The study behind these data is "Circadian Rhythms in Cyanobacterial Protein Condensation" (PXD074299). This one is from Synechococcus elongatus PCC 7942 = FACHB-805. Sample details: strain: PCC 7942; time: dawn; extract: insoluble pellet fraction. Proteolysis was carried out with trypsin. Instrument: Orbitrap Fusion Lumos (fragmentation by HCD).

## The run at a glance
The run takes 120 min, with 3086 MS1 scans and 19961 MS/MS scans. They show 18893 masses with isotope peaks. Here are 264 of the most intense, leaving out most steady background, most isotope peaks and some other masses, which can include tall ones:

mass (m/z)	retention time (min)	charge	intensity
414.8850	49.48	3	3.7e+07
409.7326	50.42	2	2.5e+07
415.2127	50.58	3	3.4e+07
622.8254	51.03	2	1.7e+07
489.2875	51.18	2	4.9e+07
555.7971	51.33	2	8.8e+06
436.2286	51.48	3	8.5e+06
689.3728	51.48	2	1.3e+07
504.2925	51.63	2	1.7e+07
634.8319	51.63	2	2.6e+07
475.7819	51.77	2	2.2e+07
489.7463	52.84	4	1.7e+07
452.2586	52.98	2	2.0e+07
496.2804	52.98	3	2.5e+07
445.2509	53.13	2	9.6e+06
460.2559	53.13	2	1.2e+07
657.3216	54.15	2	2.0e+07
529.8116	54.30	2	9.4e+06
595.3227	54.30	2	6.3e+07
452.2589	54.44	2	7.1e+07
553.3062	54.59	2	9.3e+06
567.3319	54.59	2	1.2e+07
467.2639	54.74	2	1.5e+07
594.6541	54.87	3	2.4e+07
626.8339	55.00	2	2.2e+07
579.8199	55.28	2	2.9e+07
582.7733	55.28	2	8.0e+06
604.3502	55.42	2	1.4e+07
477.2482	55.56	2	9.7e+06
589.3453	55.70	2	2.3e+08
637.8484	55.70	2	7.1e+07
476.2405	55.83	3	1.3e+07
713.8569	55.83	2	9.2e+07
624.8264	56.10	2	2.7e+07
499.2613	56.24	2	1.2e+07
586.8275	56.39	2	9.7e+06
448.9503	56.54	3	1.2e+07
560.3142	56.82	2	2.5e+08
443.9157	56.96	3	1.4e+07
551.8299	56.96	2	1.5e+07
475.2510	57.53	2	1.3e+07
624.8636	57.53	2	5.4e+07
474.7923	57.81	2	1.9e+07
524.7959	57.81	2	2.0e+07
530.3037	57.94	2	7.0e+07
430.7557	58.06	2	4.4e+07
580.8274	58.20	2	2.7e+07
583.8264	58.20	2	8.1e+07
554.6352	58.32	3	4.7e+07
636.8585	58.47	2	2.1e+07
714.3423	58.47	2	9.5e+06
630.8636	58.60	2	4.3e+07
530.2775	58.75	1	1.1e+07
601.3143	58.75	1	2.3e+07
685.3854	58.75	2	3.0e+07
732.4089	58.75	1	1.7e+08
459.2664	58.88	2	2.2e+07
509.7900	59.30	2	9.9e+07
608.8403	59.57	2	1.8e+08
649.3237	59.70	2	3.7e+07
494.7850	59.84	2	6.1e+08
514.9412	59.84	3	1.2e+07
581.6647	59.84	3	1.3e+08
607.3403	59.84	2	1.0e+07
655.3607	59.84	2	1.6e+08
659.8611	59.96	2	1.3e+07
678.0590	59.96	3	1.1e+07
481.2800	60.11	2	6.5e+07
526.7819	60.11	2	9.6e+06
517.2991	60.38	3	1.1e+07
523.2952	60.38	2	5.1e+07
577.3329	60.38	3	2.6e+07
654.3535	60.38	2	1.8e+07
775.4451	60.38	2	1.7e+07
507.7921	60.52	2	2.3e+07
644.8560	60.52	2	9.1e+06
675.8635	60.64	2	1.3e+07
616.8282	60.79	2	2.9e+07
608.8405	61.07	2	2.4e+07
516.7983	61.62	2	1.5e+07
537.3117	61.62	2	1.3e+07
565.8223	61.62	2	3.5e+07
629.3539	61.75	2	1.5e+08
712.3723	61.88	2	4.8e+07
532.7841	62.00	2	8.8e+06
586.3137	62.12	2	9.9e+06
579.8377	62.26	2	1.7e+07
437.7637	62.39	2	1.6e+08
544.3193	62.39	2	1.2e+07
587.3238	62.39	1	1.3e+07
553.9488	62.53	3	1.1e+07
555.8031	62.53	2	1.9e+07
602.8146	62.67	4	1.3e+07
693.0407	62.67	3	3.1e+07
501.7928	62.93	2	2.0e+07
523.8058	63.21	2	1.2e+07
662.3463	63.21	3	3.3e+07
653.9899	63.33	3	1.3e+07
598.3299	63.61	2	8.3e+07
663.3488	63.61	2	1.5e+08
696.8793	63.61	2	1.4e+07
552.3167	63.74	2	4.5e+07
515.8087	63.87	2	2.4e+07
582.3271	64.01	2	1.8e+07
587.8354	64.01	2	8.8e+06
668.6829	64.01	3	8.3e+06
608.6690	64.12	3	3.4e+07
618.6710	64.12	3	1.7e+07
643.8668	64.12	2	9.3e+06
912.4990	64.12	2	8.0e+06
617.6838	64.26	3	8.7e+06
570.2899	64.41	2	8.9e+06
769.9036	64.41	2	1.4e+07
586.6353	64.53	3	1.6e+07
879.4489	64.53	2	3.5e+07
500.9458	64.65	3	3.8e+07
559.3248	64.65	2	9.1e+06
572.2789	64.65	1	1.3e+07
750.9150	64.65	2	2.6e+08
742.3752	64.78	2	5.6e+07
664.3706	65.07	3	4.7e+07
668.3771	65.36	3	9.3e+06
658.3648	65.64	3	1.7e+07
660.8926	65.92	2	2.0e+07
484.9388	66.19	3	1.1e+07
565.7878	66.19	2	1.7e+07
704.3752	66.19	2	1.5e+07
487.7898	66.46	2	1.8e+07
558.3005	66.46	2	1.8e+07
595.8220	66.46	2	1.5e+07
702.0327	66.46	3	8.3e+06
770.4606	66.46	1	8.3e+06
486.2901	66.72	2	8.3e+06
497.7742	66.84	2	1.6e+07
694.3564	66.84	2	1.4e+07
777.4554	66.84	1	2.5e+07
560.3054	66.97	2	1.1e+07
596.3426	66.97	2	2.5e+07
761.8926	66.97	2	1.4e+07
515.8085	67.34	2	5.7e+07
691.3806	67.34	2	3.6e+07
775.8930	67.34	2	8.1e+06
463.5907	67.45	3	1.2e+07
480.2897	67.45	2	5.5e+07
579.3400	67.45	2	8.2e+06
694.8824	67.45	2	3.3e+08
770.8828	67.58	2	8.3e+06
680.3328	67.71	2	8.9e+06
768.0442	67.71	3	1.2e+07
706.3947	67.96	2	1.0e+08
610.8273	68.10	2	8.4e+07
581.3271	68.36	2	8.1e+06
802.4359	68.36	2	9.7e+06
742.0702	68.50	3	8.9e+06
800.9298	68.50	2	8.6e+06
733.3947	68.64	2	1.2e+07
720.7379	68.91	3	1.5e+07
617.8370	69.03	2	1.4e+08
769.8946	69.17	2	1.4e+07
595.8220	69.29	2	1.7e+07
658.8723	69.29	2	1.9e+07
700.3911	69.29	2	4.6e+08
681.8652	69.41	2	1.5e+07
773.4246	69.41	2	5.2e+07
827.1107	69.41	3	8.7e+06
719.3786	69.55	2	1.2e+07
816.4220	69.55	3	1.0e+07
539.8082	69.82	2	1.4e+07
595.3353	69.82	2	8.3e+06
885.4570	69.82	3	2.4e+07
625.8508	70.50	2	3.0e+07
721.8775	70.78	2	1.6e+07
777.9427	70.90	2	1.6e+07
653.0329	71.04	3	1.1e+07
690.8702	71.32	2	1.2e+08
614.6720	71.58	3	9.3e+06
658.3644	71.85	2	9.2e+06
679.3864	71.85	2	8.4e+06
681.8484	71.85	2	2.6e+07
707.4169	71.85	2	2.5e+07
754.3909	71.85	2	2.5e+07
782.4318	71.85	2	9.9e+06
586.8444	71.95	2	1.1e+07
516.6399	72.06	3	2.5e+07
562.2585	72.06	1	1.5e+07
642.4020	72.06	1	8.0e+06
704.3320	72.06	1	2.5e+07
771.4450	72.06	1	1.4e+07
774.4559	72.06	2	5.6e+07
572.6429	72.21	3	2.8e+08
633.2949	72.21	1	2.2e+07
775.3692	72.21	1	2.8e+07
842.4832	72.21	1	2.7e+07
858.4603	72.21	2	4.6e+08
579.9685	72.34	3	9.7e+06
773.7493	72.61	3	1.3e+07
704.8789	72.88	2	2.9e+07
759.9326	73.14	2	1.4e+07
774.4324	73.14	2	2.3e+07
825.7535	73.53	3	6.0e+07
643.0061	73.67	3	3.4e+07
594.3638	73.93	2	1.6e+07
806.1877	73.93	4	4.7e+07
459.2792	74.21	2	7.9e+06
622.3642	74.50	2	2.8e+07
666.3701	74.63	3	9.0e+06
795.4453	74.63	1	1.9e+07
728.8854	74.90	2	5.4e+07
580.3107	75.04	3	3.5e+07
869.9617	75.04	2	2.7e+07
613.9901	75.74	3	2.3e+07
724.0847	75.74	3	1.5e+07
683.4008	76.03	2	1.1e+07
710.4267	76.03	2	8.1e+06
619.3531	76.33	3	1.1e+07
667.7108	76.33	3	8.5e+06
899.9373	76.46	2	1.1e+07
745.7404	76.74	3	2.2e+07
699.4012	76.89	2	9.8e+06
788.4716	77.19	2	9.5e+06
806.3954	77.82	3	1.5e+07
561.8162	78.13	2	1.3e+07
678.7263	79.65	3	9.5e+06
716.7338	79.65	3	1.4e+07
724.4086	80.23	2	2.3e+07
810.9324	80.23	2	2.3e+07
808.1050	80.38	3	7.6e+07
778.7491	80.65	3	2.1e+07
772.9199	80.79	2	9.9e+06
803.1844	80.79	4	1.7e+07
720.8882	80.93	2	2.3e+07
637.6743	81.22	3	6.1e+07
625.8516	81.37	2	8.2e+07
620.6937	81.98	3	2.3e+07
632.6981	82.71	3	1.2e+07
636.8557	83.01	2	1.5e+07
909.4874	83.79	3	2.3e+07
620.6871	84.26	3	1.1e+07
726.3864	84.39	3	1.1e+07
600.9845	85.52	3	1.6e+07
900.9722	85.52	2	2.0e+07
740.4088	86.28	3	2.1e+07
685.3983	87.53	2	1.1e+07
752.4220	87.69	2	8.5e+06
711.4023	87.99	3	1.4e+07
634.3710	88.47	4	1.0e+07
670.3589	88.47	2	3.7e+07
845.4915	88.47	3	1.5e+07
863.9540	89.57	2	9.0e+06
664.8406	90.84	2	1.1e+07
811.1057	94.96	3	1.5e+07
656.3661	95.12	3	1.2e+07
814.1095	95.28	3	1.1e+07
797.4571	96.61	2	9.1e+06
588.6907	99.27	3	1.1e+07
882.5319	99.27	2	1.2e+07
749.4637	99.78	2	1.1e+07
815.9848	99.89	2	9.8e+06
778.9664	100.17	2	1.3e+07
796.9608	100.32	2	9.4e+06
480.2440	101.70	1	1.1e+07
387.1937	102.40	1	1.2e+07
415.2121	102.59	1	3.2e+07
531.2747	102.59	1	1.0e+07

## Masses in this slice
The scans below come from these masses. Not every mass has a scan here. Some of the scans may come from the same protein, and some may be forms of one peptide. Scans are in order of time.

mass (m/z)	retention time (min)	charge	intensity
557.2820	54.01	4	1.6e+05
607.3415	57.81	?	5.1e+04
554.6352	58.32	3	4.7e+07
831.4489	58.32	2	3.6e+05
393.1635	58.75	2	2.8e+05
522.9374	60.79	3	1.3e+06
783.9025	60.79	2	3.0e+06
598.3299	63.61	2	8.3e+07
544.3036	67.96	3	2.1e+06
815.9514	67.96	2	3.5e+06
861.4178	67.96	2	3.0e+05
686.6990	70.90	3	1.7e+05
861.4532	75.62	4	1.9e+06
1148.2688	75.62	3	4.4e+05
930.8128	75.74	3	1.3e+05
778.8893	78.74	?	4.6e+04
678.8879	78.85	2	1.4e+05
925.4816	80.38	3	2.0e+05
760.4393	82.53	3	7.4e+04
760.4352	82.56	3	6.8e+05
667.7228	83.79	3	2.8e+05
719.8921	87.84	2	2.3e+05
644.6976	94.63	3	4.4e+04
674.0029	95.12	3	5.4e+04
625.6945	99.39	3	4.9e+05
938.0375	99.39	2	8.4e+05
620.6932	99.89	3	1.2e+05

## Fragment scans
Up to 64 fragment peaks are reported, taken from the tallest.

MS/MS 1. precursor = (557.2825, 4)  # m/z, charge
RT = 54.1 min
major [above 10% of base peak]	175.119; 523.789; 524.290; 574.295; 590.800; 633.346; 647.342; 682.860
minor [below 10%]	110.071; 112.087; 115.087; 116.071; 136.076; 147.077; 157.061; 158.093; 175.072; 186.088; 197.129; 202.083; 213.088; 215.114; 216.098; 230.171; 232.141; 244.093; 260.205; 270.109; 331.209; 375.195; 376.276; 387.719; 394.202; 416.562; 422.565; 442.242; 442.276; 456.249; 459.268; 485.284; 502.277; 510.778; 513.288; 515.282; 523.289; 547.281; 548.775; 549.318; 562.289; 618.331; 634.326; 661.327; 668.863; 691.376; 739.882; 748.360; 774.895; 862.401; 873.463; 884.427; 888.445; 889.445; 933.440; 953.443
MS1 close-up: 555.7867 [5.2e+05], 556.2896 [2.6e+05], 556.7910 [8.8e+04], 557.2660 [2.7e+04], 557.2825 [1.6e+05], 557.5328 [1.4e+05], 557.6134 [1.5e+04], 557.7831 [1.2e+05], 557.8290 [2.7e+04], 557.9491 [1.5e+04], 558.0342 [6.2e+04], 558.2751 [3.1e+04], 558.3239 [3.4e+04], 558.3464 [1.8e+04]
Candidates:
#1 (tmt)-SVSDRHPN(deam)GLANSSDQVGR [98%]
From: Dehydrogenase subunit-like protein (Synpcc7942_1572, Q31MW7)
Peak annotations:
- 110.071: H immonium
- 112.087: R-NH3 immonium
- 147.077: internal-SS-CO
- 157.061: internal-SS-H2O
- 158.093: y1-NH3
- 175.072: internal-SS
- 175.119: y1
- 186.088: internal-AN
- 202.083: internal-NS
- 213.088: internal-PN(deam)
- 215.114: y2-NH3
- 216.098: internal-DQ-CO
- 230.171: tag ion
- 232.141: y2
- 244.093: internal-DQ
- 270.109: internal-PN(deam)G
- 331.209: y3
- 375.195: b8 3+
- 387.719: b5 2+
- 394.202: b9 3+
- 442.242: y4-NH3
- 456.249: b6 2+
- 459.268: y4
- 562.289: b8 2+
- 574.295: y5
- 590.800: b9 2+
- 618.331: b4
- 647.342: b10 2+
- 661.327: y6
- 682.860: b11 2+
- 739.882: b12 2+
- 748.360: y7
- 862.401: y8
- 884.427: b15 2+
- 933.440: y9

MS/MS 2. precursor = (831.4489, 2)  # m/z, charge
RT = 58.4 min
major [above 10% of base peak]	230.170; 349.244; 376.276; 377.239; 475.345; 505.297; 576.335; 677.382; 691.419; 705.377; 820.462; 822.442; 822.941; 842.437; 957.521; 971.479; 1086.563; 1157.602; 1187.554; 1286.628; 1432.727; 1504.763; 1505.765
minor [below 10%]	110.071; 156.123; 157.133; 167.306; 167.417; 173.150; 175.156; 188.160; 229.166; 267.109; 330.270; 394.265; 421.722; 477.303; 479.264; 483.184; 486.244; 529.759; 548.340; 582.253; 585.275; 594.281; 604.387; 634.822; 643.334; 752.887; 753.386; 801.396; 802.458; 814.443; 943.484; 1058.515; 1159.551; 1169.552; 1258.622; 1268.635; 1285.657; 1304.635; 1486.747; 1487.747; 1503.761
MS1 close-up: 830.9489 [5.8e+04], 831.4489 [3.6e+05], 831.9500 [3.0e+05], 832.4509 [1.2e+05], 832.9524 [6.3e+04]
Candidates:
#1 (tmt)-FQAEHESEVK(tmt) [99%]
From: Trigger factor (tig, Q935Z3)
Peak annotations:
- 110.071: H immonium
- 230.170: tag ion
- 267.109: internal-EH
- 349.244: a1
- 376.276: y1
- 377.239: b1
- 421.722: b5 2+
- 475.345: y2
- 477.303: a2
- 479.264: y6 2+
- 483.184: internal-EHES
- 486.244: b6 2+
- 505.297: b2
- 529.759: b7 2+
- 548.340: a3
- 576.335: b3
- 585.275: b8-H2O 2+
- 594.281: b8 2+
- 604.387: y3
- 643.334: y9 2+
- 677.382: a4
- 691.419: y4
- 705.377: b4
- 802.458: y5-H2O
- 814.443: a5
- 820.462: y5
- 822.442: precursor-H2O 2+
- 822.941: precursor-NH3 2+
- 842.437: b5
- 943.484: a6
- 957.521: y6
- 971.479: b6
- 1058.515: b7
- 1086.563: y7
- 1157.602: y8
- 1159.551: a8
- 1169.552: b8-H2O
- 1187.554: b8
- 1258.622: a9
- 1285.657: y9
- 1286.628: b9

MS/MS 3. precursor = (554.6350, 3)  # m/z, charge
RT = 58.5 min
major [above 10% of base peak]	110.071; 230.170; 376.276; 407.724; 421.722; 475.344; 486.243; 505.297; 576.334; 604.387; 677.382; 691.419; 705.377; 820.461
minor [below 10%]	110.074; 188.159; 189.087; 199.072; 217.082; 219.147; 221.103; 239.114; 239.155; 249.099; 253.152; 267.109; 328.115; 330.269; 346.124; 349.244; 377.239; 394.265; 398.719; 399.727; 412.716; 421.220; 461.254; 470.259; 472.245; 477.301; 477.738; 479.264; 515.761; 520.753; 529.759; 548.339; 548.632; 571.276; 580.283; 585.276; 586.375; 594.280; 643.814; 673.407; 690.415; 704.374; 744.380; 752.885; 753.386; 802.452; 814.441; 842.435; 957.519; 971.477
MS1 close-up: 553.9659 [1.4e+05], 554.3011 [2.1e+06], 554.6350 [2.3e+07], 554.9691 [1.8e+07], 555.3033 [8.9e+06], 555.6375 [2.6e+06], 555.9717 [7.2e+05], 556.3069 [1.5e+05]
The same neutral mass as scan 2, in a different charge state and at about the same time. Recurring here: scan 2's b8 2+, y1, y2, y3, y4, y5, y6 and y6 2+.
Candidates:
#1 (tmt)-FQAEHESEVK(tmt) [99%]
From: Trigger factor (tig, Q935Z3)
Peak annotations:
- 110.071: H immonium
- 189.087: internal-ES-CO
- 199.072: internal-ES-H2O
- 217.082: internal-ES
- 230.170: tag ion
- 239.114: internal-EH-CO
- 249.099: internal-EH-H2O
- 267.109: internal-EH
- 328.115: internal-ESE-H2O
- 346.124: internal-ESE
- 349.244: a1
- 376.276: y1
- 377.239: b1
- 412.716: b5-H2O 2+
- 421.722: b5 2+
- 470.259: y6-H2O 2+
- 475.344: y2
- 477.301: a2
- 479.264: y6 2+
- 486.243: b6 2+
- 505.297: b2
- 520.753: b7-H2O 2+
- 529.759: b7 2+
- 548.339: a3
- 548.632: precursor-H2O 3+
- 576.334: b3
- 585.276: b8-H2O 2+
- 586.375: y3-H2O
- 594.280: b8 2+
- 604.387: y3
- 643.814: b9 2+
- 673.407: y4-H2O
- 677.382: a4
- 691.419: y4
- 705.377: b4
- 802.452: y5-H2O
- 814.441: a5
- 820.461: y5
- 842.435: b5
- 957.519: y6
- 971.477: b6

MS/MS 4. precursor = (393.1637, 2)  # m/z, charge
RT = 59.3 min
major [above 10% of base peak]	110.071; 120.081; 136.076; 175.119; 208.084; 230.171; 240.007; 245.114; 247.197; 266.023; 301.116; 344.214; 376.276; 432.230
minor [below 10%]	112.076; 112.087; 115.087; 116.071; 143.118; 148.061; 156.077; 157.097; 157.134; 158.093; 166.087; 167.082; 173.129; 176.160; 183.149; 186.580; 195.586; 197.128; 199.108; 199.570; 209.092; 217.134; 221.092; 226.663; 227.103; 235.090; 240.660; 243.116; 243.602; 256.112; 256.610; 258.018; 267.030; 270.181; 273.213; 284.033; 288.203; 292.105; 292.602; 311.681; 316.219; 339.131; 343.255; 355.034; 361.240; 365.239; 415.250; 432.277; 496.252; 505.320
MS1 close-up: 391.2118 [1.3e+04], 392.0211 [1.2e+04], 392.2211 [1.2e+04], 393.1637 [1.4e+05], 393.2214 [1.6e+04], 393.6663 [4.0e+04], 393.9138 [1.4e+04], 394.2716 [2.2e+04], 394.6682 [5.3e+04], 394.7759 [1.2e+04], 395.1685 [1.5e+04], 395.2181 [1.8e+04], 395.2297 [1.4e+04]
Candidates: no reliable match

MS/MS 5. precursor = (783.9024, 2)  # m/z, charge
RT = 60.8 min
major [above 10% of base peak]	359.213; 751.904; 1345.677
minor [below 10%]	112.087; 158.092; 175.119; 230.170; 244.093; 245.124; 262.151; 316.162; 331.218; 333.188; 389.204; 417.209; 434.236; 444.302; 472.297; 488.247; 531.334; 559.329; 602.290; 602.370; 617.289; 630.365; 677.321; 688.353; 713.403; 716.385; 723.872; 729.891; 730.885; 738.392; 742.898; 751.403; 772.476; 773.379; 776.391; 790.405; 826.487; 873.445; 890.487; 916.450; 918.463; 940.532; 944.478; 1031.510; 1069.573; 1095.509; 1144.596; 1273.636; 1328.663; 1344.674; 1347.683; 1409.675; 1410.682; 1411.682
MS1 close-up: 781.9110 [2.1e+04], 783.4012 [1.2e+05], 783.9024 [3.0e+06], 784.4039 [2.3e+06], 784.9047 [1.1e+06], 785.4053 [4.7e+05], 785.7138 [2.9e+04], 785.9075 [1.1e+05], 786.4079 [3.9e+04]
Candidates:
#1 (tmt)-EISAM(ox)INETASR [99%]
From: Trigger factor (tig, Q935Z3)
Peak annotations:
- 112.087: R-NH3 immonium
- 158.092: y1-NH3
- 175.119: y1
- 230.170: tag ion
- 245.124: y2-NH3
- 262.151: y2
- 316.162: y3-NH3
- 331.218: a1
- 333.188: y3
- 359.213: b1
- 417.209: y4-NH3
- 434.236: y4
- 444.302: a2
- 472.297: b2
- 531.334: a3
- 559.329: b3
- 602.370: a4
- 630.365: b4
- 677.321: y6
- 713.403: b5-CH4SO
- 751.904: precursor-CH4SO 2+
- 773.379: y7-NH3
- 790.405: y7
- 826.487: b6-CH4SO
- 873.445: y8-CH4SO
- 890.487: b6
- 940.532: b7-CH4SO
- 944.478: y9-CH4SO
- 1031.510: y10-CH4SO
- 1069.573: b8-CH4SO
- 1095.509: y10
- 1144.596: y11-CH4SO

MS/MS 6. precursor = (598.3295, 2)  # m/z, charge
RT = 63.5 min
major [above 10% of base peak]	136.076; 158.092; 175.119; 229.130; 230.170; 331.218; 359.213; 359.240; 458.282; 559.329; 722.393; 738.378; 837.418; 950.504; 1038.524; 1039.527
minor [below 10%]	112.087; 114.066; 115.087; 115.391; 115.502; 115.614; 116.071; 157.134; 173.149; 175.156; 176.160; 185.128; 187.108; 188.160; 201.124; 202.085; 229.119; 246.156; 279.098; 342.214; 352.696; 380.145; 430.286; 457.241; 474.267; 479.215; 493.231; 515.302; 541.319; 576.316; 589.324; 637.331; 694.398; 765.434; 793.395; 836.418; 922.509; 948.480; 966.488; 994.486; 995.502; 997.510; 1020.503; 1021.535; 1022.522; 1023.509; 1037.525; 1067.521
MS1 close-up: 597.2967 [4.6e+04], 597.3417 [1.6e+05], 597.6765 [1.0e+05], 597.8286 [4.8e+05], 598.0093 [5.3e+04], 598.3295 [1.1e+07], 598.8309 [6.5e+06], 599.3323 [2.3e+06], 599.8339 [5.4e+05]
Candidates:
#1 (tmt)-EVTYDLAR [99%]
From: Isocitrate dehydrogenase [NADP] (Synpcc7942_1719, Q31MH0)
Peak annotations:
- 112.087: R-NH3 immonium
- 136.076: Y immonium
- 157.134: internal-LA-CO
- 158.092: y1-NH3
- 175.119: y1
- 185.128: internal-LA
- 201.124: internal-VT
- 229.119: internal-DL
- 229.130: y2-NH3
- 230.170: tag ion
- 246.156: y2
- 279.098: internal-YD
- 331.218: a1
- 342.214: y3-NH3
- 359.213: b1
- 359.240: y3
- 380.145: internal-TYD
- 430.286: a2
- 457.241: y4-NH3
- 458.282: b2
- 474.267: y4
- 479.215: internal-VTYD
- 493.231: internal-TYDL
- 541.319: b3-H2O
- 559.329: b3
- 589.324: precursor-H2O 2+
- 637.331: y5
- 694.398: a4
- 722.393: b4
- 738.378: y6
- 837.418: b5
- 922.509: a6
- 950.504: b6
- 1021.535: b7
- 1022.522: b7 iso1
- 1023.509: b7 iso2

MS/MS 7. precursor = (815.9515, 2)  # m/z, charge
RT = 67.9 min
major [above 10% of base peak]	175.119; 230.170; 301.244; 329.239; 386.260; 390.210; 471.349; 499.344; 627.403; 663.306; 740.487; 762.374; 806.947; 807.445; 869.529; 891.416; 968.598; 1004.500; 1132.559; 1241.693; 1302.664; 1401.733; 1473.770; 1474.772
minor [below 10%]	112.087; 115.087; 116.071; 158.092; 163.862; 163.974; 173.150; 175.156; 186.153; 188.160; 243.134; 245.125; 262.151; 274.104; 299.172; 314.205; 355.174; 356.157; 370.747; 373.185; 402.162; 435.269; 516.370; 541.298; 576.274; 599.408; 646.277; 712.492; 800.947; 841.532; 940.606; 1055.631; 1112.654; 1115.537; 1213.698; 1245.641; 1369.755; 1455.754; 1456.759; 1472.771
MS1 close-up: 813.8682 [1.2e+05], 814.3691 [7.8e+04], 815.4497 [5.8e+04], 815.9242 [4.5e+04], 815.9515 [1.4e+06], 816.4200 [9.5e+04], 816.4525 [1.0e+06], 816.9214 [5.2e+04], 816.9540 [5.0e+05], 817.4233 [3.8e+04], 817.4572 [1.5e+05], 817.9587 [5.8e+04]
Candidates:
#1 (tmt)-VGLQIEVSGEQSR [99%]
From: Trigger factor (tig, Q935Z3)
Peak annotations:
- 112.087: R-NH3 immonium
- 158.092: y1-NH3
- 175.119: y1
- 230.170: tag ion
- 243.134: internal-IE
- 245.125: y2-NH3
- 262.151: y2
- 274.104: internal-SGE
- 299.172: internal-GLQ
- 301.244: a1
- 329.239: b1
- 373.185: y3-NH3
- 386.260: b2
- 390.210: y3
- 402.162: internal-SGEQ
- 471.349: a3
- 499.344: b3
- 576.274: y5
- 599.408: a4
- 627.403: b4
- 646.277: y6-NH3
- 663.306: y6
- 712.492: a5
- 740.487: b5
- 762.374: y7
- 806.947: precursor-H2O 2+
- 807.445: precursor-NH3 2+
- 841.532: a6
- 869.529: b6
- 891.416: y8
- 940.606: a7
- 968.598: b7
- 1004.500: y9
- 1055.631: b8
- 1112.654: b9
- 1115.537: y10-NH3
- 1132.559: y10
- 1213.698: a10
- 1241.693: b10
- 1245.641: y11
- 1302.664: y12
- 1369.755: b11

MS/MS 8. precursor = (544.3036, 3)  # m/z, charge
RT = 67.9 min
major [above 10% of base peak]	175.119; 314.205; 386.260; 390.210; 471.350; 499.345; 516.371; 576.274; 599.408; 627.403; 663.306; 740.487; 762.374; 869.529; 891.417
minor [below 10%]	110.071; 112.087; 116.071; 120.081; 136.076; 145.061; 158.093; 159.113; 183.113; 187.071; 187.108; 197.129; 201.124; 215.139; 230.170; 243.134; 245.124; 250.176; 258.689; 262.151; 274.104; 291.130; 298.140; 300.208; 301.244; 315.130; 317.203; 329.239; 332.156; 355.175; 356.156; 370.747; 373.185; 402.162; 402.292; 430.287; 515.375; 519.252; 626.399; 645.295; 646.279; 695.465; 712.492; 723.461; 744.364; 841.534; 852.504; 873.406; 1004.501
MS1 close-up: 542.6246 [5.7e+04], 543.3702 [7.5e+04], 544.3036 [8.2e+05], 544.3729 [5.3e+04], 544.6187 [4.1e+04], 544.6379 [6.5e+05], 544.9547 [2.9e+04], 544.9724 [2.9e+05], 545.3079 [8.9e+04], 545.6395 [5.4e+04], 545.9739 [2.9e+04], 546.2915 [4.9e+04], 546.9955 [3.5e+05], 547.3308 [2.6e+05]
Same neutral mass as scan 7, in a different charge state and at about the same time. Shared peaks include scan 7's y1, y2, y3, y5, y6, y7, y8 and y9.
Candidates:
#1 (tmt)-VGLQIEVSGEQSR [99%]
From: Trigger factor (tig, Q935Z3)
Peak annotations:
- 112.087: R-NH3 immonium
- 145.061: internal-SG
- 158.093: y1-NH3
- 159.113: internal-VS-CO
- 175.119: y1
- 187.071: internal-GE
- 187.108: internal-VS
- 215.139: internal-IE-CO
- 230.170: tag ion
- 243.134: internal-IE
- 245.124: y2-NH3
- 262.151: y2
- 274.104: internal-SGE
- 301.244: a1
- 315.130: internal-GEQ
- 329.239: b1
- 332.156: y6 2+
- 373.185: y3-NH3
- 386.260: b2
- 390.210: y3
- 402.162: internal-SGEQ
- 471.350: a3
- 499.345: b3
- 519.252: y4
- 576.274: y5
- 599.408: a4
- 627.403: b4
- 645.295: y6-H2O
- 646.279: y6-NH3
- 663.306: y6
- 712.492: a5
- 723.461: b5-NH3
- 740.487: b5
- 744.364: y7-H2O
- 762.374: y7
- 841.534: a6
- 852.504: b6-NH3
- 869.529: b6
- 873.406: y8-H2O
- 891.417: y8
- 1004.501: y9

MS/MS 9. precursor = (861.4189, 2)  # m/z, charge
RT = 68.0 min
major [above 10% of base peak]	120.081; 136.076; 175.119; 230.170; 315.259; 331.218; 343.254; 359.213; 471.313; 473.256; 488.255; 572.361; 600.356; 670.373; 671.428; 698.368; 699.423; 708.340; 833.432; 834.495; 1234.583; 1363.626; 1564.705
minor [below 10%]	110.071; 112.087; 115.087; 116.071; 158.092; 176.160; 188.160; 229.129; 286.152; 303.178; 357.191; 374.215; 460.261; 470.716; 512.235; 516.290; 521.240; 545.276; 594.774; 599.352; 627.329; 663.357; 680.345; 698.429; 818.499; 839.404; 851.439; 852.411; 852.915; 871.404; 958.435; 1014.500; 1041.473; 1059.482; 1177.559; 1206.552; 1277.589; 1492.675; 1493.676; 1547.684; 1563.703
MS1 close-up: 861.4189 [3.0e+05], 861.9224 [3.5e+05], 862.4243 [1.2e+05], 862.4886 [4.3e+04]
Candidates:
#1 (tmt)-EEGYYSTFAAAGAR [99%]
From: Aconitate hydratase B (Synpcc7942_0903, Q31PT6)
Peak annotations:
- 112.087: R-NH3 immonium
- 120.081: F immonium
- 136.076: Y immonium
- 158.092: y1-NH3
- 175.119: y1
- 229.129: y2-NH3
- 230.170: tag ion
- 286.152: y3-NH3
- 303.178: y3
- 331.218: a1
- 357.191: y4-NH3
- 359.213: b1
- 374.215: y4
- 460.261: a2
- 488.255: b2
- 516.290: y6
- 545.276: b3
- 663.357: y7
- 680.345: a4
- 708.340: b4
- 833.432: y9-H2O
- 851.439: y9
- 852.411: precursor-H2O 2+
- 852.915: precursor-NH3 2+
- 871.404: b5
- 958.435: b6
- 1014.500: y10
- 1041.473: b7-H2O
- 1059.482: b7
- 1177.559: y11
- 1206.552: b8
- 1234.583: y12
- 1277.589: b9
- 1363.626: y13

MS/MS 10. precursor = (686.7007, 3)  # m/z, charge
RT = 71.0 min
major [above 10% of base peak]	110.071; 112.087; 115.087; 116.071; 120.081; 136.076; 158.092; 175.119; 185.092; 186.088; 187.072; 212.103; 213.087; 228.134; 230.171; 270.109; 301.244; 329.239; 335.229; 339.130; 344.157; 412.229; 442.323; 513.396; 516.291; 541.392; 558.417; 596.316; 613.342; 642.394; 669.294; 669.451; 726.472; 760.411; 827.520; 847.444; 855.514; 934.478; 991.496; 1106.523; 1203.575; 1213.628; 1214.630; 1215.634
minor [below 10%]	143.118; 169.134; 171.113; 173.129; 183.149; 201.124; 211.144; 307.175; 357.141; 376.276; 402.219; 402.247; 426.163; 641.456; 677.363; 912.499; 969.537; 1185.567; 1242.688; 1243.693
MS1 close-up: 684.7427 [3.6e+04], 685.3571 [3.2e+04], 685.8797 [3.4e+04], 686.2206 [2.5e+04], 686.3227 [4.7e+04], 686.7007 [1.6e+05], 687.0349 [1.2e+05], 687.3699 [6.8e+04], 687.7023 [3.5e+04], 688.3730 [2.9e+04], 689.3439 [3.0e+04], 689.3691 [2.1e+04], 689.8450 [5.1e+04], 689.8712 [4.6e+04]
Candidates:
#1 (tmt)-VLVQGEPDGSSFPNGGIR [99%]
From: Glutamate-ammonia ligase, glutamine synthetase type III (Synpcc7942_0169, Q31RW8)
Peak annotations:
- 112.087: R-NH3 immonium
- 120.081: F immonium
- 143.118: internal-GI-CO
- 158.092: y1-NH3
- 171.113: internal-GI
- 175.119: y1
- 185.092: internal-PD-CO
- 186.088: internal-QG
- 187.072: internal-GE
- 212.103: internal-PN
- 213.087: internal-PD
- 228.134: internal-VQ
- 230.171: tag ion
- 270.109: internal-PDG
- 301.244: a1
- 307.175: y6 2+
- 329.239: b1
- 357.141: internal-PDGS
- 402.247: y4
- 442.323: b2
- 513.396: a3
- 516.291: y5
- 541.392: b3
- 596.316: y6-NH3
- 613.342: y6
- 641.456: a4
- 669.451: b4
- 726.472: b5
- 760.411: y7
- 827.520: a6
- 847.444: y8
- 855.514: b6
- 934.478: y9
- 991.496: y10
- 1106.523: y11
- 1185.567: y12-H2O
- 1203.575: y12

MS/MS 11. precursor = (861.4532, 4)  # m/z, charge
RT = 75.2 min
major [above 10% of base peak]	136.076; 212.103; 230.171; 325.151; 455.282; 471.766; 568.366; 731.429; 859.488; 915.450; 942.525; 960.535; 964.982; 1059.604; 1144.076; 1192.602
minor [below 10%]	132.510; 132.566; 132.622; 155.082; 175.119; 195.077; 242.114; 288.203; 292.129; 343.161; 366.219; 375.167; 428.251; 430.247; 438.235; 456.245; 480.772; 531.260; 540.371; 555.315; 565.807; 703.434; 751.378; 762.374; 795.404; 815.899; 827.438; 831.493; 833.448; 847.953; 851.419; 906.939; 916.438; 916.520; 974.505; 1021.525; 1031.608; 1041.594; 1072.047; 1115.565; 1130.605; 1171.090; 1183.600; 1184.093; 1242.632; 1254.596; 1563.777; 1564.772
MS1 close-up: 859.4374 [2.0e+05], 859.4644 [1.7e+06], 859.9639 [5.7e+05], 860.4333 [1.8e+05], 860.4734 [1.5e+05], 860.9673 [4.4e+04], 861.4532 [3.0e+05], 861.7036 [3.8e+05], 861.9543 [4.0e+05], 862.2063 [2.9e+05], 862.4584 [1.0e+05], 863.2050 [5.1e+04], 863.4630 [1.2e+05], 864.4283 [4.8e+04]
Candidates:
#1 (tmt)-PQLYQTVPGSTIVQAEQQDRFPQQGELR [99%]
From: Phycobiliprotein ApcE (apcE, P28035)
Peak annotations:
- 136.076: Y immonium
- 155.082: internal-PG
- 175.119: y1
- 230.171: tag ion
- 242.114: internal-PGS
- 288.203: y2
- 292.129: internal-YQ
- 343.161: internal-PGST
- 455.282: b2
- 456.245: internal-PGSTI
- 540.371: a3
- 555.315: internal-PGSTIV
- 565.807: y9 2+
- 568.366: b3
- 703.434: a4
- 731.429: b4
- 751.378: y12 2+
- 795.404: y21 3+
- 815.899: y13 2+
- 827.438: y7
- 831.493: a5
- 851.419: y14 2+
- 859.488: b5
- 906.939: y15-NH3 2+
- 915.450: y15 2+
- 942.525: b6-H2O
- 960.535: b6
- 964.982: y16 2+
- 974.505: y8
- 1021.525: y17 2+
- 1031.608: a7
- 1041.594: b7-H2O
- 1059.604: b7
- 1072.047: y18 2+
- 1115.565: y19 2+
- 1130.605: y9
- 1144.076: y20 2+
- 1183.600: y21-H2O 2+
- 1184.093: y21-NH3 2+
- 1192.602: y21 2+

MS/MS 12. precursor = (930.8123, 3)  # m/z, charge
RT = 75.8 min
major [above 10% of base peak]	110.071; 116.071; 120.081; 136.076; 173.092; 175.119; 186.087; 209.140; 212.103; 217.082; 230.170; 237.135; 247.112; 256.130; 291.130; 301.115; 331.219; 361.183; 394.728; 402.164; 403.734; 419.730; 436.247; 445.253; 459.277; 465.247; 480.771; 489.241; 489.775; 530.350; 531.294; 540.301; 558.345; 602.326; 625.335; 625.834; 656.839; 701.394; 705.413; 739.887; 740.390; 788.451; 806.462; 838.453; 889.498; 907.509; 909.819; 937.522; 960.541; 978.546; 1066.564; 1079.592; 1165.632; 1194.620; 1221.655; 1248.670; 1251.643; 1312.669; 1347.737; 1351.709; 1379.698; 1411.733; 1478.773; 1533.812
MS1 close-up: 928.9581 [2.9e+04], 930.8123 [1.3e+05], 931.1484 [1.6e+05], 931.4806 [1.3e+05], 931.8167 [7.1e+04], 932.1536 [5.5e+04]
Candidates:
#1 (tmt)-TQVFTTATDGQVM(ox)VEVHVLQGER [99%]
From: Chaperone protein dnaK1 (dnaK1, P50020) (or a close relative)
Peak annotations:
- 110.071: H immonium
- 120.081: F immonium
- 173.092: internal-TA
- 175.119: y1
- 186.087: internal-GQ
- 209.140: internal-VH-CO
- 217.082: internal-TD
- 230.170: tag ion
- 237.135: internal-VH
- 247.112: internal-VM(ox)
- 301.115: internal-DGQ
- 331.219: b1
- 361.183: y3
- 402.164: internal-TDGQ
- 419.730: y7 2+
- 459.277: b2
- 465.247: internal-VEVH
- 489.241: y4
- 530.350: a3
- 558.345: b3
- 602.326: y5
- 656.839: y11 2+
- 701.394: y6
- 705.413: b4
- 788.451: b5-H2O
- 806.462: b5
- 838.453: y7
- 889.498: b6-H2O
- 907.509: b6
- 937.522: y8
- 960.541: b7-H2O
- 978.546: b7
- 1066.564: y9
- 1079.592: b8
- 1165.632: y10
- 1194.620: b9
- 1248.670: y11-CH4SO
- 1251.643: b10
- 1312.669: y11
- 1347.737: y12-CH4SO
- 1351.709: a11
- 1379.698: b11
- 1411.733: y12
- 1478.773: b12

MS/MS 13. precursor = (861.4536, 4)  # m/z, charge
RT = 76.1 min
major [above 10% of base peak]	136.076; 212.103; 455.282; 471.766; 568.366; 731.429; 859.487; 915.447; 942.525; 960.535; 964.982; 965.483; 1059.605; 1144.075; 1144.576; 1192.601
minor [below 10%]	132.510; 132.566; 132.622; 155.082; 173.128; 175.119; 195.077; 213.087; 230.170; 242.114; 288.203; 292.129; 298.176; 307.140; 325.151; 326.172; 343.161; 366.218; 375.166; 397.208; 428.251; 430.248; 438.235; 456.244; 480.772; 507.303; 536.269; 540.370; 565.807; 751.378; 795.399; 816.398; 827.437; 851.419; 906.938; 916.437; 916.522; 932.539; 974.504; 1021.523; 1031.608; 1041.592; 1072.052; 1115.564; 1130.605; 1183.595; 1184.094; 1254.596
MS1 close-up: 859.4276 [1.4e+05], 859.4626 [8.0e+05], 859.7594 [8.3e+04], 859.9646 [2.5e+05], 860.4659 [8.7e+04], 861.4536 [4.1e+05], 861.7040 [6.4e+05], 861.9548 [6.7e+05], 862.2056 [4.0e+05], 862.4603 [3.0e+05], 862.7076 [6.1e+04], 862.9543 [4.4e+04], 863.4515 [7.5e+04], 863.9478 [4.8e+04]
The same precursor as scan 11. The peaks in common include scan 11's y15 2+, y16 2+, y17 2+, y18 2+, y19 2+, y20 2+, y21 2+ and y21 3+.
Candidates:
#1 (tmt)-PQLYQTVPGSTIVQAEQQDRFPQQGELR [99%]
From: Phycobiliprotein ApcE (apcE, P28035)
Peak annotations:
- 136.076: Y immonium
- 155.082: internal-PG
- 175.119: y1
- 230.170: tag ion
- 242.114: internal-PGS
- 288.203: y2
- 292.129: internal-YQ
- 298.176: internal-TVP
- 343.161: internal-PGST
- 455.282: b2
- 456.244: internal-PGSTI
- 540.370: a3
- 565.807: y9 2+
- 568.366: b3
- 731.429: b4
- 751.378: y12 2+
- 795.399: y21 3+
- 827.437: y7
- 851.419: y14 2+
- 859.487: b5
- 906.938: y15-NH3 2+
- 915.447: y15 2+
- 932.539: a6
- 942.525: b6-H2O
- 960.535: b6
- 964.982: y16 2+
- 965.483: y16 2+ iso1
- 974.504: y8
- 1021.523: y17 2+
- 1031.608: a7
- 1041.592: b7-H2O
- 1059.605: b7
- 1072.052: y18 2+
- 1115.564: y19 2+
- 1130.605: y9
- 1144.075: y20 2+
- 1144.576: y20 2+ iso1
- 1183.595: y21-H2O 2+
- 1184.094: y21-NH3 2+
- 1192.601: y21 2+

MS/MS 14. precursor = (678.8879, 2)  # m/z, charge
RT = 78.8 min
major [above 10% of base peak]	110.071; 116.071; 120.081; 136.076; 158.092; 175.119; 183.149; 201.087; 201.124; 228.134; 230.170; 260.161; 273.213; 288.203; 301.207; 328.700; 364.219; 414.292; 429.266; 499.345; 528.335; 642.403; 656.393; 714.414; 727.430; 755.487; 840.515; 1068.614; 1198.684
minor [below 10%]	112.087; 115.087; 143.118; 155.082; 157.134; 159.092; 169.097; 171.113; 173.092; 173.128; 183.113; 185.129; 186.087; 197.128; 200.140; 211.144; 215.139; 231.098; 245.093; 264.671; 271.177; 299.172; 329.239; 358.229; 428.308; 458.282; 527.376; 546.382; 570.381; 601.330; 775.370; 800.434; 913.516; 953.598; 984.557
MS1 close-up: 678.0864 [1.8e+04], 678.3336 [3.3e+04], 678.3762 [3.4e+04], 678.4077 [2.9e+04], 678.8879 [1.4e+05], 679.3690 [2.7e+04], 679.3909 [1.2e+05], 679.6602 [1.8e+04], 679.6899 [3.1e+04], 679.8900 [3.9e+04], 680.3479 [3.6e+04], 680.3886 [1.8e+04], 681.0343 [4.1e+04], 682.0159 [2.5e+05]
Candidates:
#1 (tmt)-QAVQALLNAEA [99%]
From: Homoserine O-acetyltransferase (Synpcc7942_1714, Q31MH5)
Peak annotations:
- 201.087: y2-H2O
- 230.170: tag ion
- 358.229: b1
- 429.266: b2
- 528.335: b3
- 656.393: b4
- 727.430: b5
- 840.515: b6
- 953.598: b7

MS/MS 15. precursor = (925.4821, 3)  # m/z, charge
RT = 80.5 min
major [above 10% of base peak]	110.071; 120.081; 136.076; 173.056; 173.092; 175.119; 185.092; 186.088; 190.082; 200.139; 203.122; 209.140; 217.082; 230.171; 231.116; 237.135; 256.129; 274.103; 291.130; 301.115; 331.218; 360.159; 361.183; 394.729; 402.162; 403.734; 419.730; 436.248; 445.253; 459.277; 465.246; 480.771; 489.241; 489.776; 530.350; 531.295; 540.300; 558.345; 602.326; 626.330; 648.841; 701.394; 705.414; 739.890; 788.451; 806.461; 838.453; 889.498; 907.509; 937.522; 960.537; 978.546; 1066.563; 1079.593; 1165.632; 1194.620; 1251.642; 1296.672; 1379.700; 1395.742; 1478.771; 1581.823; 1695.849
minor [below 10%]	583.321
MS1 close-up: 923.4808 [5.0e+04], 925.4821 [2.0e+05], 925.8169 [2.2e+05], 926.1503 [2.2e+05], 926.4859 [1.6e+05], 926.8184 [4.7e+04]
Against scan 12, the neutral mass is about 15.99 Da lighter. Shared peaks include that scan's y4, y5, y6, y7, y7 2+, y8, y9 and y10. Moved by the same mass, divided by the ion's charge: that scan's y11 to 1296.672, y11 2+ to 648.841, y12 to 1395.742.
Candidates:
#1 (tmt)-TQVFTTATDGQVMVEVHVLQGER [99%]
From: Chaperone protein dnaK1 (dnaK1, P50020) (or a close relative)
Peak annotations:
- 110.071: H immonium
- 120.081: F immonium
- 173.056: internal-DG
- 173.092: internal-TA
- 175.119: y1
- 186.088: internal-GQ
- 203.122: internal-VM-CO
- 209.140: internal-VH-CO
- 217.082: internal-TD
- 230.171: tag ion
- 231.116: internal-VM
- 237.135: internal-VH
- 274.103: internal-TDG
- 301.115: internal-DGQ
- 331.218: b1
- 360.159: internal-MVE
- 361.183: y3
- 402.162: internal-TDGQ
- 419.730: y7 2+
- 459.277: b2
- 465.246: internal-VEVH
- 489.241: y4
- 530.350: a3
- 558.345: b3
- 583.321: y10 2+
- 602.326: y5
- 648.841: y11 2+
- 701.394: y6
- 705.414: b4
- 788.451: b5-H2O
- 806.461: b5
- 838.453: y7
- 889.498: b6-H2O
- 907.509: b6
- 937.522: y8
- 960.537: b7-H2O
- 978.546: b7
- 1066.563: y9
- 1079.593: b8
- 1165.632: y10
- 1194.620: b9
- 1251.642: b10
- 1296.672: y11
- 1379.700: b11
- 1395.742: y12
- 1478.771: b12
- 1695.849: y15

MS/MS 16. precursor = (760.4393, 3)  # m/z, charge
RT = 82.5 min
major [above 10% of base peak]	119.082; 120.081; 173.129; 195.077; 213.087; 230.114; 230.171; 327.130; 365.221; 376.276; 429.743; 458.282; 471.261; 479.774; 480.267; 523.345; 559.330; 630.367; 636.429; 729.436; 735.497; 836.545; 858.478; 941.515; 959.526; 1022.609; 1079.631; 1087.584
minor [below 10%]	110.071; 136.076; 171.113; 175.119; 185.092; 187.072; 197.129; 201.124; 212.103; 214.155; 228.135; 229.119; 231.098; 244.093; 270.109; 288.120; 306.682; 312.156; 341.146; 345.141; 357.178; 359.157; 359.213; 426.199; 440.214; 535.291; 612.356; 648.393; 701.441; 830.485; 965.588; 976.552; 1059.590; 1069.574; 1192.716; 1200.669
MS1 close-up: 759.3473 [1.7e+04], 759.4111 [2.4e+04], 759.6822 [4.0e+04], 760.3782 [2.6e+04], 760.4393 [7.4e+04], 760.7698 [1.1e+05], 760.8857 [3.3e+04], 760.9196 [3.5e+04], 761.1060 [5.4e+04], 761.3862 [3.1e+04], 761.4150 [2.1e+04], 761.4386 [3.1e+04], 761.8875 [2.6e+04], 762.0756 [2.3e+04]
Candidates:
#1 (tmt)-EVTAVETQIGGETVLFK(tmt) [90%]
From: Dehydrogenase subunit-like protein (Synpcc7942_1572, Q31MW7)
Peak annotations:
- 120.081: F immonium
- 171.113: internal-AV
- 173.129: internal-VT-CO
- 187.072: internal-GE
- 201.124: internal-VT
- 212.103: internal-TQ-H2O
- 213.087: internal-ET-H2O
- 228.135: internal-IGG
- 229.119: internal-VE
- 230.114: internal-TQ
- 230.171: tag ion
- 231.098: internal-ET
- 244.093: internal-GGE
- 270.109: internal-GET-H2O
- 288.120: internal-GET
- 341.146: internal-ETQ-H2O
- 345.141: internal-GGET
- 357.178: internal-IGGE
- 359.157: internal-ETQ
- 359.213: b1
- 376.276: y1
- 458.282: b2
- 523.345: y2
- 559.330: b3
- 612.356: b4-H2O
- 630.367: b4
- 636.429: y3
- 701.441: a5
- 729.436: b5
- 735.497: y4
- 830.485: a6
- 836.545: y5
- 858.478: b6
- 941.515: b7-H2O
- 959.526: b7
- 965.588: y6
- 1022.609: y7
- 1059.590: a8
- 1069.574: b8-H2O
- 1079.631: y8
- 1087.584: b8
- 1192.716: y9
- 1200.669: b9

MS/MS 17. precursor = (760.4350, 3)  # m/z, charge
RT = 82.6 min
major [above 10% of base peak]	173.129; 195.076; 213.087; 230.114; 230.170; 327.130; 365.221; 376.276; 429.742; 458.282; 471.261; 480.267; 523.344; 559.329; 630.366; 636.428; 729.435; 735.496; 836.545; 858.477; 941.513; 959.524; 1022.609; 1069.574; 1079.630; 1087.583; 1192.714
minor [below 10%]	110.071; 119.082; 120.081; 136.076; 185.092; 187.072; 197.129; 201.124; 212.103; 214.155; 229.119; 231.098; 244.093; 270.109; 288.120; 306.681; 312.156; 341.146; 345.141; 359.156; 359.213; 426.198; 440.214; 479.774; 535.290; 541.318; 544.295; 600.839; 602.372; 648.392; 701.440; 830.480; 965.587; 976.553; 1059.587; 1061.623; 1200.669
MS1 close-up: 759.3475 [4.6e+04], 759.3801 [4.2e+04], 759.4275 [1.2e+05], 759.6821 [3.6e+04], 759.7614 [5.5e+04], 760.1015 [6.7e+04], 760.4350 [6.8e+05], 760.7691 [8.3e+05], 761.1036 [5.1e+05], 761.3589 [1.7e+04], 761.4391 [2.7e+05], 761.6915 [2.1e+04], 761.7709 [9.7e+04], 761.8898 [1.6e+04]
Same precursor as scan 16 and at about the same time. Shared peaks include scan 16's y2, y3, y4, y5, y6, y7, y8 and y9.
Candidates:
#1 (tmt)-EVTAVETQIGGETVLFK(tmt) [99%]
From: Dehydrogenase subunit-like protein (Synpcc7942_1572, Q31MW7)
Peak annotations:
- 120.081: F immonium
- 173.129: internal-VT-CO
- 187.072: internal-GE
- 201.124: internal-VT
- 212.103: internal-TQ-H2O
- 213.087: internal-ET-H2O
- 229.119: internal-VE
- 230.114: internal-TQ
- 230.170: tag ion
- 231.098: internal-ET
- 244.093: internal-GGE
- 270.109: internal-GET-H2O
- 288.120: internal-GET
- 341.146: internal-ETQ-H2O
- 345.141: internal-GGET
- 359.156: internal-ETQ
- 359.213: b1
- 376.276: y1
- 458.282: b2
- 523.344: y2
- 541.318: b3-H2O
- 559.329: b3
- 602.372: a4
- 630.366: b4
- 636.428: y3
- 701.440: a5
- 729.435: b5
- 735.496: y4
- 830.480: a6
- 836.545: y5
- 858.477: b6
- 941.513: b7-H2O
- 959.524: b7
- 965.587: y6
- 1022.609: y7
- 1059.587: a8
- 1061.623: y8-H2O
- 1069.574: b8-H2O
- 1079.630: y8
- 1087.583: b8
- 1192.714: y9
- 1200.669: b9

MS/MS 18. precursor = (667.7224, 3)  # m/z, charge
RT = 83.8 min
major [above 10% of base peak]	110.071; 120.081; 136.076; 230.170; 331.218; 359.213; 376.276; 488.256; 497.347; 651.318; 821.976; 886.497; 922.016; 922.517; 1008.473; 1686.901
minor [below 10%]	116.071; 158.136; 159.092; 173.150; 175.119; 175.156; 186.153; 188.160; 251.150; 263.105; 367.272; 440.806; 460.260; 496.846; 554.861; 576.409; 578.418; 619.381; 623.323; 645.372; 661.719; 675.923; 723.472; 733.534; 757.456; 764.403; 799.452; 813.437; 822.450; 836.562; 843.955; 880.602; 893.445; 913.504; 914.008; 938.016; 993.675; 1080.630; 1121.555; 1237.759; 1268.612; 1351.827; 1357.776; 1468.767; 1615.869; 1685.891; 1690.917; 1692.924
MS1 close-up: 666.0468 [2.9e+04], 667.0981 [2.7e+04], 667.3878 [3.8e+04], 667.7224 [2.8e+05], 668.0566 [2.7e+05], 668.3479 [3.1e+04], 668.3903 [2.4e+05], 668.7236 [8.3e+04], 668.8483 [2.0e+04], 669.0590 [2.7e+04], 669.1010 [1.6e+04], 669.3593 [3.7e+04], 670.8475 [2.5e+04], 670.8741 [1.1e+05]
Candidates:
#1 (tmt)-EEYIEDLFK(tmt)K(tmt) [99%]
From: Glutamate-ammonia ligase, glutamine synthetase type III (Synpcc7942_0169, Q31RW8)
Peak annotations:
- 120.081: F immonium
- 136.076: Y immonium
- 230.170: tag ion
- 331.218: a1
- 359.213: b1
- 367.272: y2 2+
- 376.276: y1
- 440.806: y3 2+
- 460.260: a2
- 488.256: b2
- 497.347: y4 2+
- 554.861: y5 2+
- 619.381: y6 2+
- 623.323: a3
- 651.318: b3
- 661.719: precursor-H2O 3+
- 675.923: y7 2+
- 733.534: y2
- 757.456: y8 2+
- 764.403: b4
- 813.437: b9 2+
- 821.976: y9 2+
- 880.602: y3
- 893.445: b5
- 1008.473: b6
- 1121.555: b7
- 1237.759: y6

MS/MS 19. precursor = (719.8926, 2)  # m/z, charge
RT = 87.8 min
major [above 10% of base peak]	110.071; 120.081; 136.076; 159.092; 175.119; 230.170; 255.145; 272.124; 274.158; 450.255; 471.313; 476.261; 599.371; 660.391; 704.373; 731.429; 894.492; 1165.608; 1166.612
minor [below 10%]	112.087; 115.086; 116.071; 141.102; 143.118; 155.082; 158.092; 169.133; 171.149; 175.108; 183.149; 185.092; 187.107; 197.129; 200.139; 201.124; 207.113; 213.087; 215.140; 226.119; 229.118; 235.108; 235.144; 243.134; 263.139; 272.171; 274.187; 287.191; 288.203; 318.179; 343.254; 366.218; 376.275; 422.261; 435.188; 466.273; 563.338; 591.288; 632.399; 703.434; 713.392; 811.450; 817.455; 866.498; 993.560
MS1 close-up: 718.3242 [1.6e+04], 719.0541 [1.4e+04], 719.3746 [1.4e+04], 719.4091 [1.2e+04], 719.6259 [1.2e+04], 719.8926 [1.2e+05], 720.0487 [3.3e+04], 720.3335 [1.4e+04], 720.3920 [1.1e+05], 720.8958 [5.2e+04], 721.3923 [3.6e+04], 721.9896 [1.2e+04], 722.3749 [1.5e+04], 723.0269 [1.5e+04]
Candidates:
#1 (tmt)-GYPLAYVGDVVG [99%]
From: Aconitate hydratase B (Synpcc7942_0903, Q31PT6)
Peak annotations:
- 136.076: Y immonium
- 175.108: y2
- 207.113: internal-AY-CO
- 230.170: tag ion
- 235.108: internal-AY
- 235.144: internal-YV-CO
- 263.139: internal-YV
- 272.124: internal-VGD
- 287.191: b1
- 422.261: a2
- 435.188: internal-YVGD
- 450.255: b2
- 632.399: a4
- 660.391: b4
- 703.434: a5
- 731.429: b5
- 866.498: a6
- 894.492: b6
- 993.560: b7
- 1165.608: b9

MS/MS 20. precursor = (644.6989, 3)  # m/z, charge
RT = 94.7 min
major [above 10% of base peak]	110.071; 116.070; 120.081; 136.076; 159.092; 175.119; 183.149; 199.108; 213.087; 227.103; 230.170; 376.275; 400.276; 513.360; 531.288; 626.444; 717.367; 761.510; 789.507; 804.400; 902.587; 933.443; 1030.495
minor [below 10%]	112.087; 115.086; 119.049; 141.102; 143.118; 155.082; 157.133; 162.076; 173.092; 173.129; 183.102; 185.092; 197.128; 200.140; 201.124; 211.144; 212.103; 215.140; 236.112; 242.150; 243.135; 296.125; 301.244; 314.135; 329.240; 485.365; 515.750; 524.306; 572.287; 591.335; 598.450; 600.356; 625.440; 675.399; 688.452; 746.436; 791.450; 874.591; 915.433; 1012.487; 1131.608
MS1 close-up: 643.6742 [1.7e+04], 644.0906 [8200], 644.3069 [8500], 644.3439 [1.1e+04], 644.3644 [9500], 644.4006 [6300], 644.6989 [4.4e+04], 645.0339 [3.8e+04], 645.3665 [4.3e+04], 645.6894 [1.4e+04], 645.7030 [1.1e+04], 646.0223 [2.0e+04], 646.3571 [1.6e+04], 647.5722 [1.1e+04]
Candidates:
#1 (tmt)-VALIYLPESWGAIDR [99%]
From: Pyridine nucleotide-disulphide oxidoreductase dimerisation domain-containing protein (Synpcc7942_0895, Q31PU4)
Peak annotations:
- 112.087: R-NH3 immonium
- 136.076: Y immonium
- 159.092: W immonium
- 175.119: y1
- 183.149: internal-LP-CO
- 199.108: internal-PE-CO
- 211.144: internal-LP
- 227.103: internal-PE
- 230.170: tag ion
- 242.150: internal-GAI
- 296.125: internal-PES-H2O
- 301.244: a1
- 314.135: internal-PES
- 329.240: b1
- 400.276: b2
- 485.365: a3
- 513.360: b3
- 515.750: y9 2+
- 531.288: y5
- 598.450: a4
- 626.444: b4
- 717.367: y6
- 761.510: a5
- 789.507: b5
- 804.400: y7
- 874.591: a6
- 902.587: b6
- 915.433: y8-H2O
- 933.443: y8
- 1012.487: y9-H2O
- 1030.495: y9

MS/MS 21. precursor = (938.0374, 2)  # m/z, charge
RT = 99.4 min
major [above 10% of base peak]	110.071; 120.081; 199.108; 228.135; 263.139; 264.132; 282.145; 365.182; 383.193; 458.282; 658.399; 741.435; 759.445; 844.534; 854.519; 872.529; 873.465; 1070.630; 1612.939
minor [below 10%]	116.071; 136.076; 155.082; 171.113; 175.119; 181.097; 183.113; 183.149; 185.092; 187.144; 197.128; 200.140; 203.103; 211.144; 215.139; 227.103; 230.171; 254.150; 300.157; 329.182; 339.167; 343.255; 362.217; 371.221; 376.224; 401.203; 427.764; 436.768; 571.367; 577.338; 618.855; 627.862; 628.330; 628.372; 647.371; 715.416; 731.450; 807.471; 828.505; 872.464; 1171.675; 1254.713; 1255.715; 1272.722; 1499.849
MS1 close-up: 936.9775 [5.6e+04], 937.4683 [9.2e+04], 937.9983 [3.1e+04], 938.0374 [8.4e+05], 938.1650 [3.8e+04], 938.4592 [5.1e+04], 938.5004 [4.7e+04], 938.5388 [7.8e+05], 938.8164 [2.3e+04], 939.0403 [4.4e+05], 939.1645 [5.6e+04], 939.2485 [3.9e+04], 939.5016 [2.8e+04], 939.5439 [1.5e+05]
Candidates:
#1 (tmt)-IDLSTLPTTTINLPF [99%]
From: Chaperone protein dnaK1 (dnaK1, P50020) (or a close relative)
Peak annotations:
- 120.081: F immonium
- 171.113: internal-PT-CO
- 181.097: internal-PT-H2O
- 183.149: internal-LP-CO
- 185.092: internal-TT-H2O
- 187.144: internal-TL-CO
- 197.128: internal-TL-H2O
- 199.108: internal-PT
- 200.140: internal-IN-CO
- 203.103: internal-TT
- 211.144: internal-LP
- 215.139: internal-TL
- 228.135: internal-IN
- 230.171: tag ion
- 263.139: y2
- 282.145: internal-PTT-H2O
- 300.157: internal-PTT
- 329.182: internal-TIN
- 343.255: b1
- 376.224: y3
- 401.203: internal-PTTT
- 458.282: b2
- 571.367: b3
- 628.330: internal-PTTTIN
- 658.399: b4
- 731.450: a5
- 741.435: b5-H2O
- 759.445: b5
- 844.534: a6
- 854.519: b6-H2O
- 872.529: b6
- 1070.630: b8
- 1171.675: b9
- 1254.713: b10-H2O
- 1255.715: b10-H2O iso1
- 1272.722: b10
- 1499.849: b12
- 1612.939: b13

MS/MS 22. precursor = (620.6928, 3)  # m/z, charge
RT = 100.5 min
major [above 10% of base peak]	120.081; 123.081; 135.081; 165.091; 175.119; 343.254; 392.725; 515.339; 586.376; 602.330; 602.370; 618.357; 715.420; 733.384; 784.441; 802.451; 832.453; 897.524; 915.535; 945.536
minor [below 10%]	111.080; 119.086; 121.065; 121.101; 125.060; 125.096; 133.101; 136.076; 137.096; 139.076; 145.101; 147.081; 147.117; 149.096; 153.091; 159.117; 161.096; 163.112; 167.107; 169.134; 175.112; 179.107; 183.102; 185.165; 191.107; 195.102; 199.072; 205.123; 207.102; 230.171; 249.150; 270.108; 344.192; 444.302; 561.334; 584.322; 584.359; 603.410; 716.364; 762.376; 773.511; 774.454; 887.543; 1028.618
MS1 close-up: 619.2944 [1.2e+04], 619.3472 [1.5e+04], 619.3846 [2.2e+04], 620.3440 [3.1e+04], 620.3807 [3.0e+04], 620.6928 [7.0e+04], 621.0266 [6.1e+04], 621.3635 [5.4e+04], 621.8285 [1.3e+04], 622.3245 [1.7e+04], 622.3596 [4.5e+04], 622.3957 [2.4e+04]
Candidates: no confident match

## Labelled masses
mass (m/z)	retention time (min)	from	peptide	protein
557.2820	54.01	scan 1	(tmt)-SVSDRHPN(deam)GLANSSDQVGR	Dehydrogenase subunit-like protein (Q31MW7)
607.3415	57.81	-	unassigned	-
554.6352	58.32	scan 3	(tmt)-FQAEHESEVK(tmt)	tig
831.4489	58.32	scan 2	(tmt)-FQAEHESEVK(tmt)	tig
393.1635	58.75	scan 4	unassigned	-
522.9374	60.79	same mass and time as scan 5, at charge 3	(tmt)-EISAM(ox)INETASR	tig
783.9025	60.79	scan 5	(tmt)-EISAM(ox)INETASR	tig
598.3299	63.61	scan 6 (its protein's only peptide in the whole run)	(tmt)-EVTYDLAR	Isocitrate dehydrogenase [NADP] (Q31MH0) (rests on one peptide)
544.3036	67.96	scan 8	(tmt)-VGLQIEVSGEQSR	tig
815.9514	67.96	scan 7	(tmt)-VGLQIEVSGEQSR	tig
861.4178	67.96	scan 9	(tmt)-EEGYYSTFAAAGAR	Aconitate hydratase B (Q31PT6)
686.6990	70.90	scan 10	(tmt)-VLVQGEPDGSSFPNGGIR	Glutamate-ammonia ligase, glutamine synthetase type III (Q31RW8)
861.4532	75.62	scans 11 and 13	(tmt)-PQLYQTVPGSTIVQAEQQDRFPQQGELR	apcE
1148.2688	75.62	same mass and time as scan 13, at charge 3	(tmt)-PQLYQTVPGSTIVQAEQQDRFPQQGELR	apcE
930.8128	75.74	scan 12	(tmt)-TQVFTTATDGQVM(ox)VEVHVLQGER	dnaK1 (or a close relative)
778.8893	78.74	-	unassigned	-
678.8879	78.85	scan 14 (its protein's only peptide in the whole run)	(tmt)-QAVQALLNAEA	Homoserine O-acetyltransferase (Q31MH5) (rests on one peptide)
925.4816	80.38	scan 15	(tmt)-TQVFTTATDGQVMVEVHVLQGER	dnaK1 (or a close relative)
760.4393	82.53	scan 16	(tmt)-EVTAVETQIGGETVLFK(tmt)	Dehydrogenase subunit-like protein (Q31MW7)
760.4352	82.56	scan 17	(tmt)-EVTAVETQIGGETVLFK(tmt)	Dehydrogenase subunit-like protein (Q31MW7)
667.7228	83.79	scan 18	(tmt)-EEYIEDLFK(tmt)K(tmt)	Glutamate-ammonia ligase, glutamine synthetase type III (Q31RW8)
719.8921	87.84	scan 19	(tmt)-GYPLAYVGDVVG	Aconitate hydratase B (Q31PT6)
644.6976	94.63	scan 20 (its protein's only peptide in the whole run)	(tmt)-VALIYLPESWGAIDR	Pyridine nucleotide-disulphide oxidoreductase dimerisation domain-containing protein (Q31PU4) (rests on one peptide)
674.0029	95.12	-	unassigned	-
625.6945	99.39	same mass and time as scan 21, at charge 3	(tmt)-IDLSTLPTTTINLPF	dnaK1 (or a close relative)
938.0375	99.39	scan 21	(tmt)-IDLSTLPTTTINLPF	dnaK1 (or a close relative)
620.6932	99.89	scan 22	unassigned	-

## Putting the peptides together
- Scans 1, 16 and 17: 2 peptides of Dehydrogenase subunit-like protein (Synpcc7942_1572, Q31MW7). These scans cover residues 247-263 and 283-301 of its 528 residues.
- Scans 2, 3, 5, 7 and 8: 3 peptides of Trigger factor (tig, Q935Z3). These scans cover residues 15-27, 285-294 and 321-332 of its 474 residues.
- Scans 9 and 19: 2 peptides of Aconitate hydratase B (Synpcc7942_0903, Q31PT6). These scans cover residues 221-232 and 739-752 of its 861 residues.
- Scans 10 and 18: 2 peptides of Glutamate-ammonia ligase, glutamine synthetase type III (Synpcc7942_0169, Q31RW8). These scans cover residues 123-140 and 571-580 of its 723 residues.
- Scans 12, 15 and 21: 2 peptides of Chaperone protein dnaK1 (dnaK1, P50020). These scans cover residues 265-279 and 422-444 of its 655 residues. Each could also come from a close relative.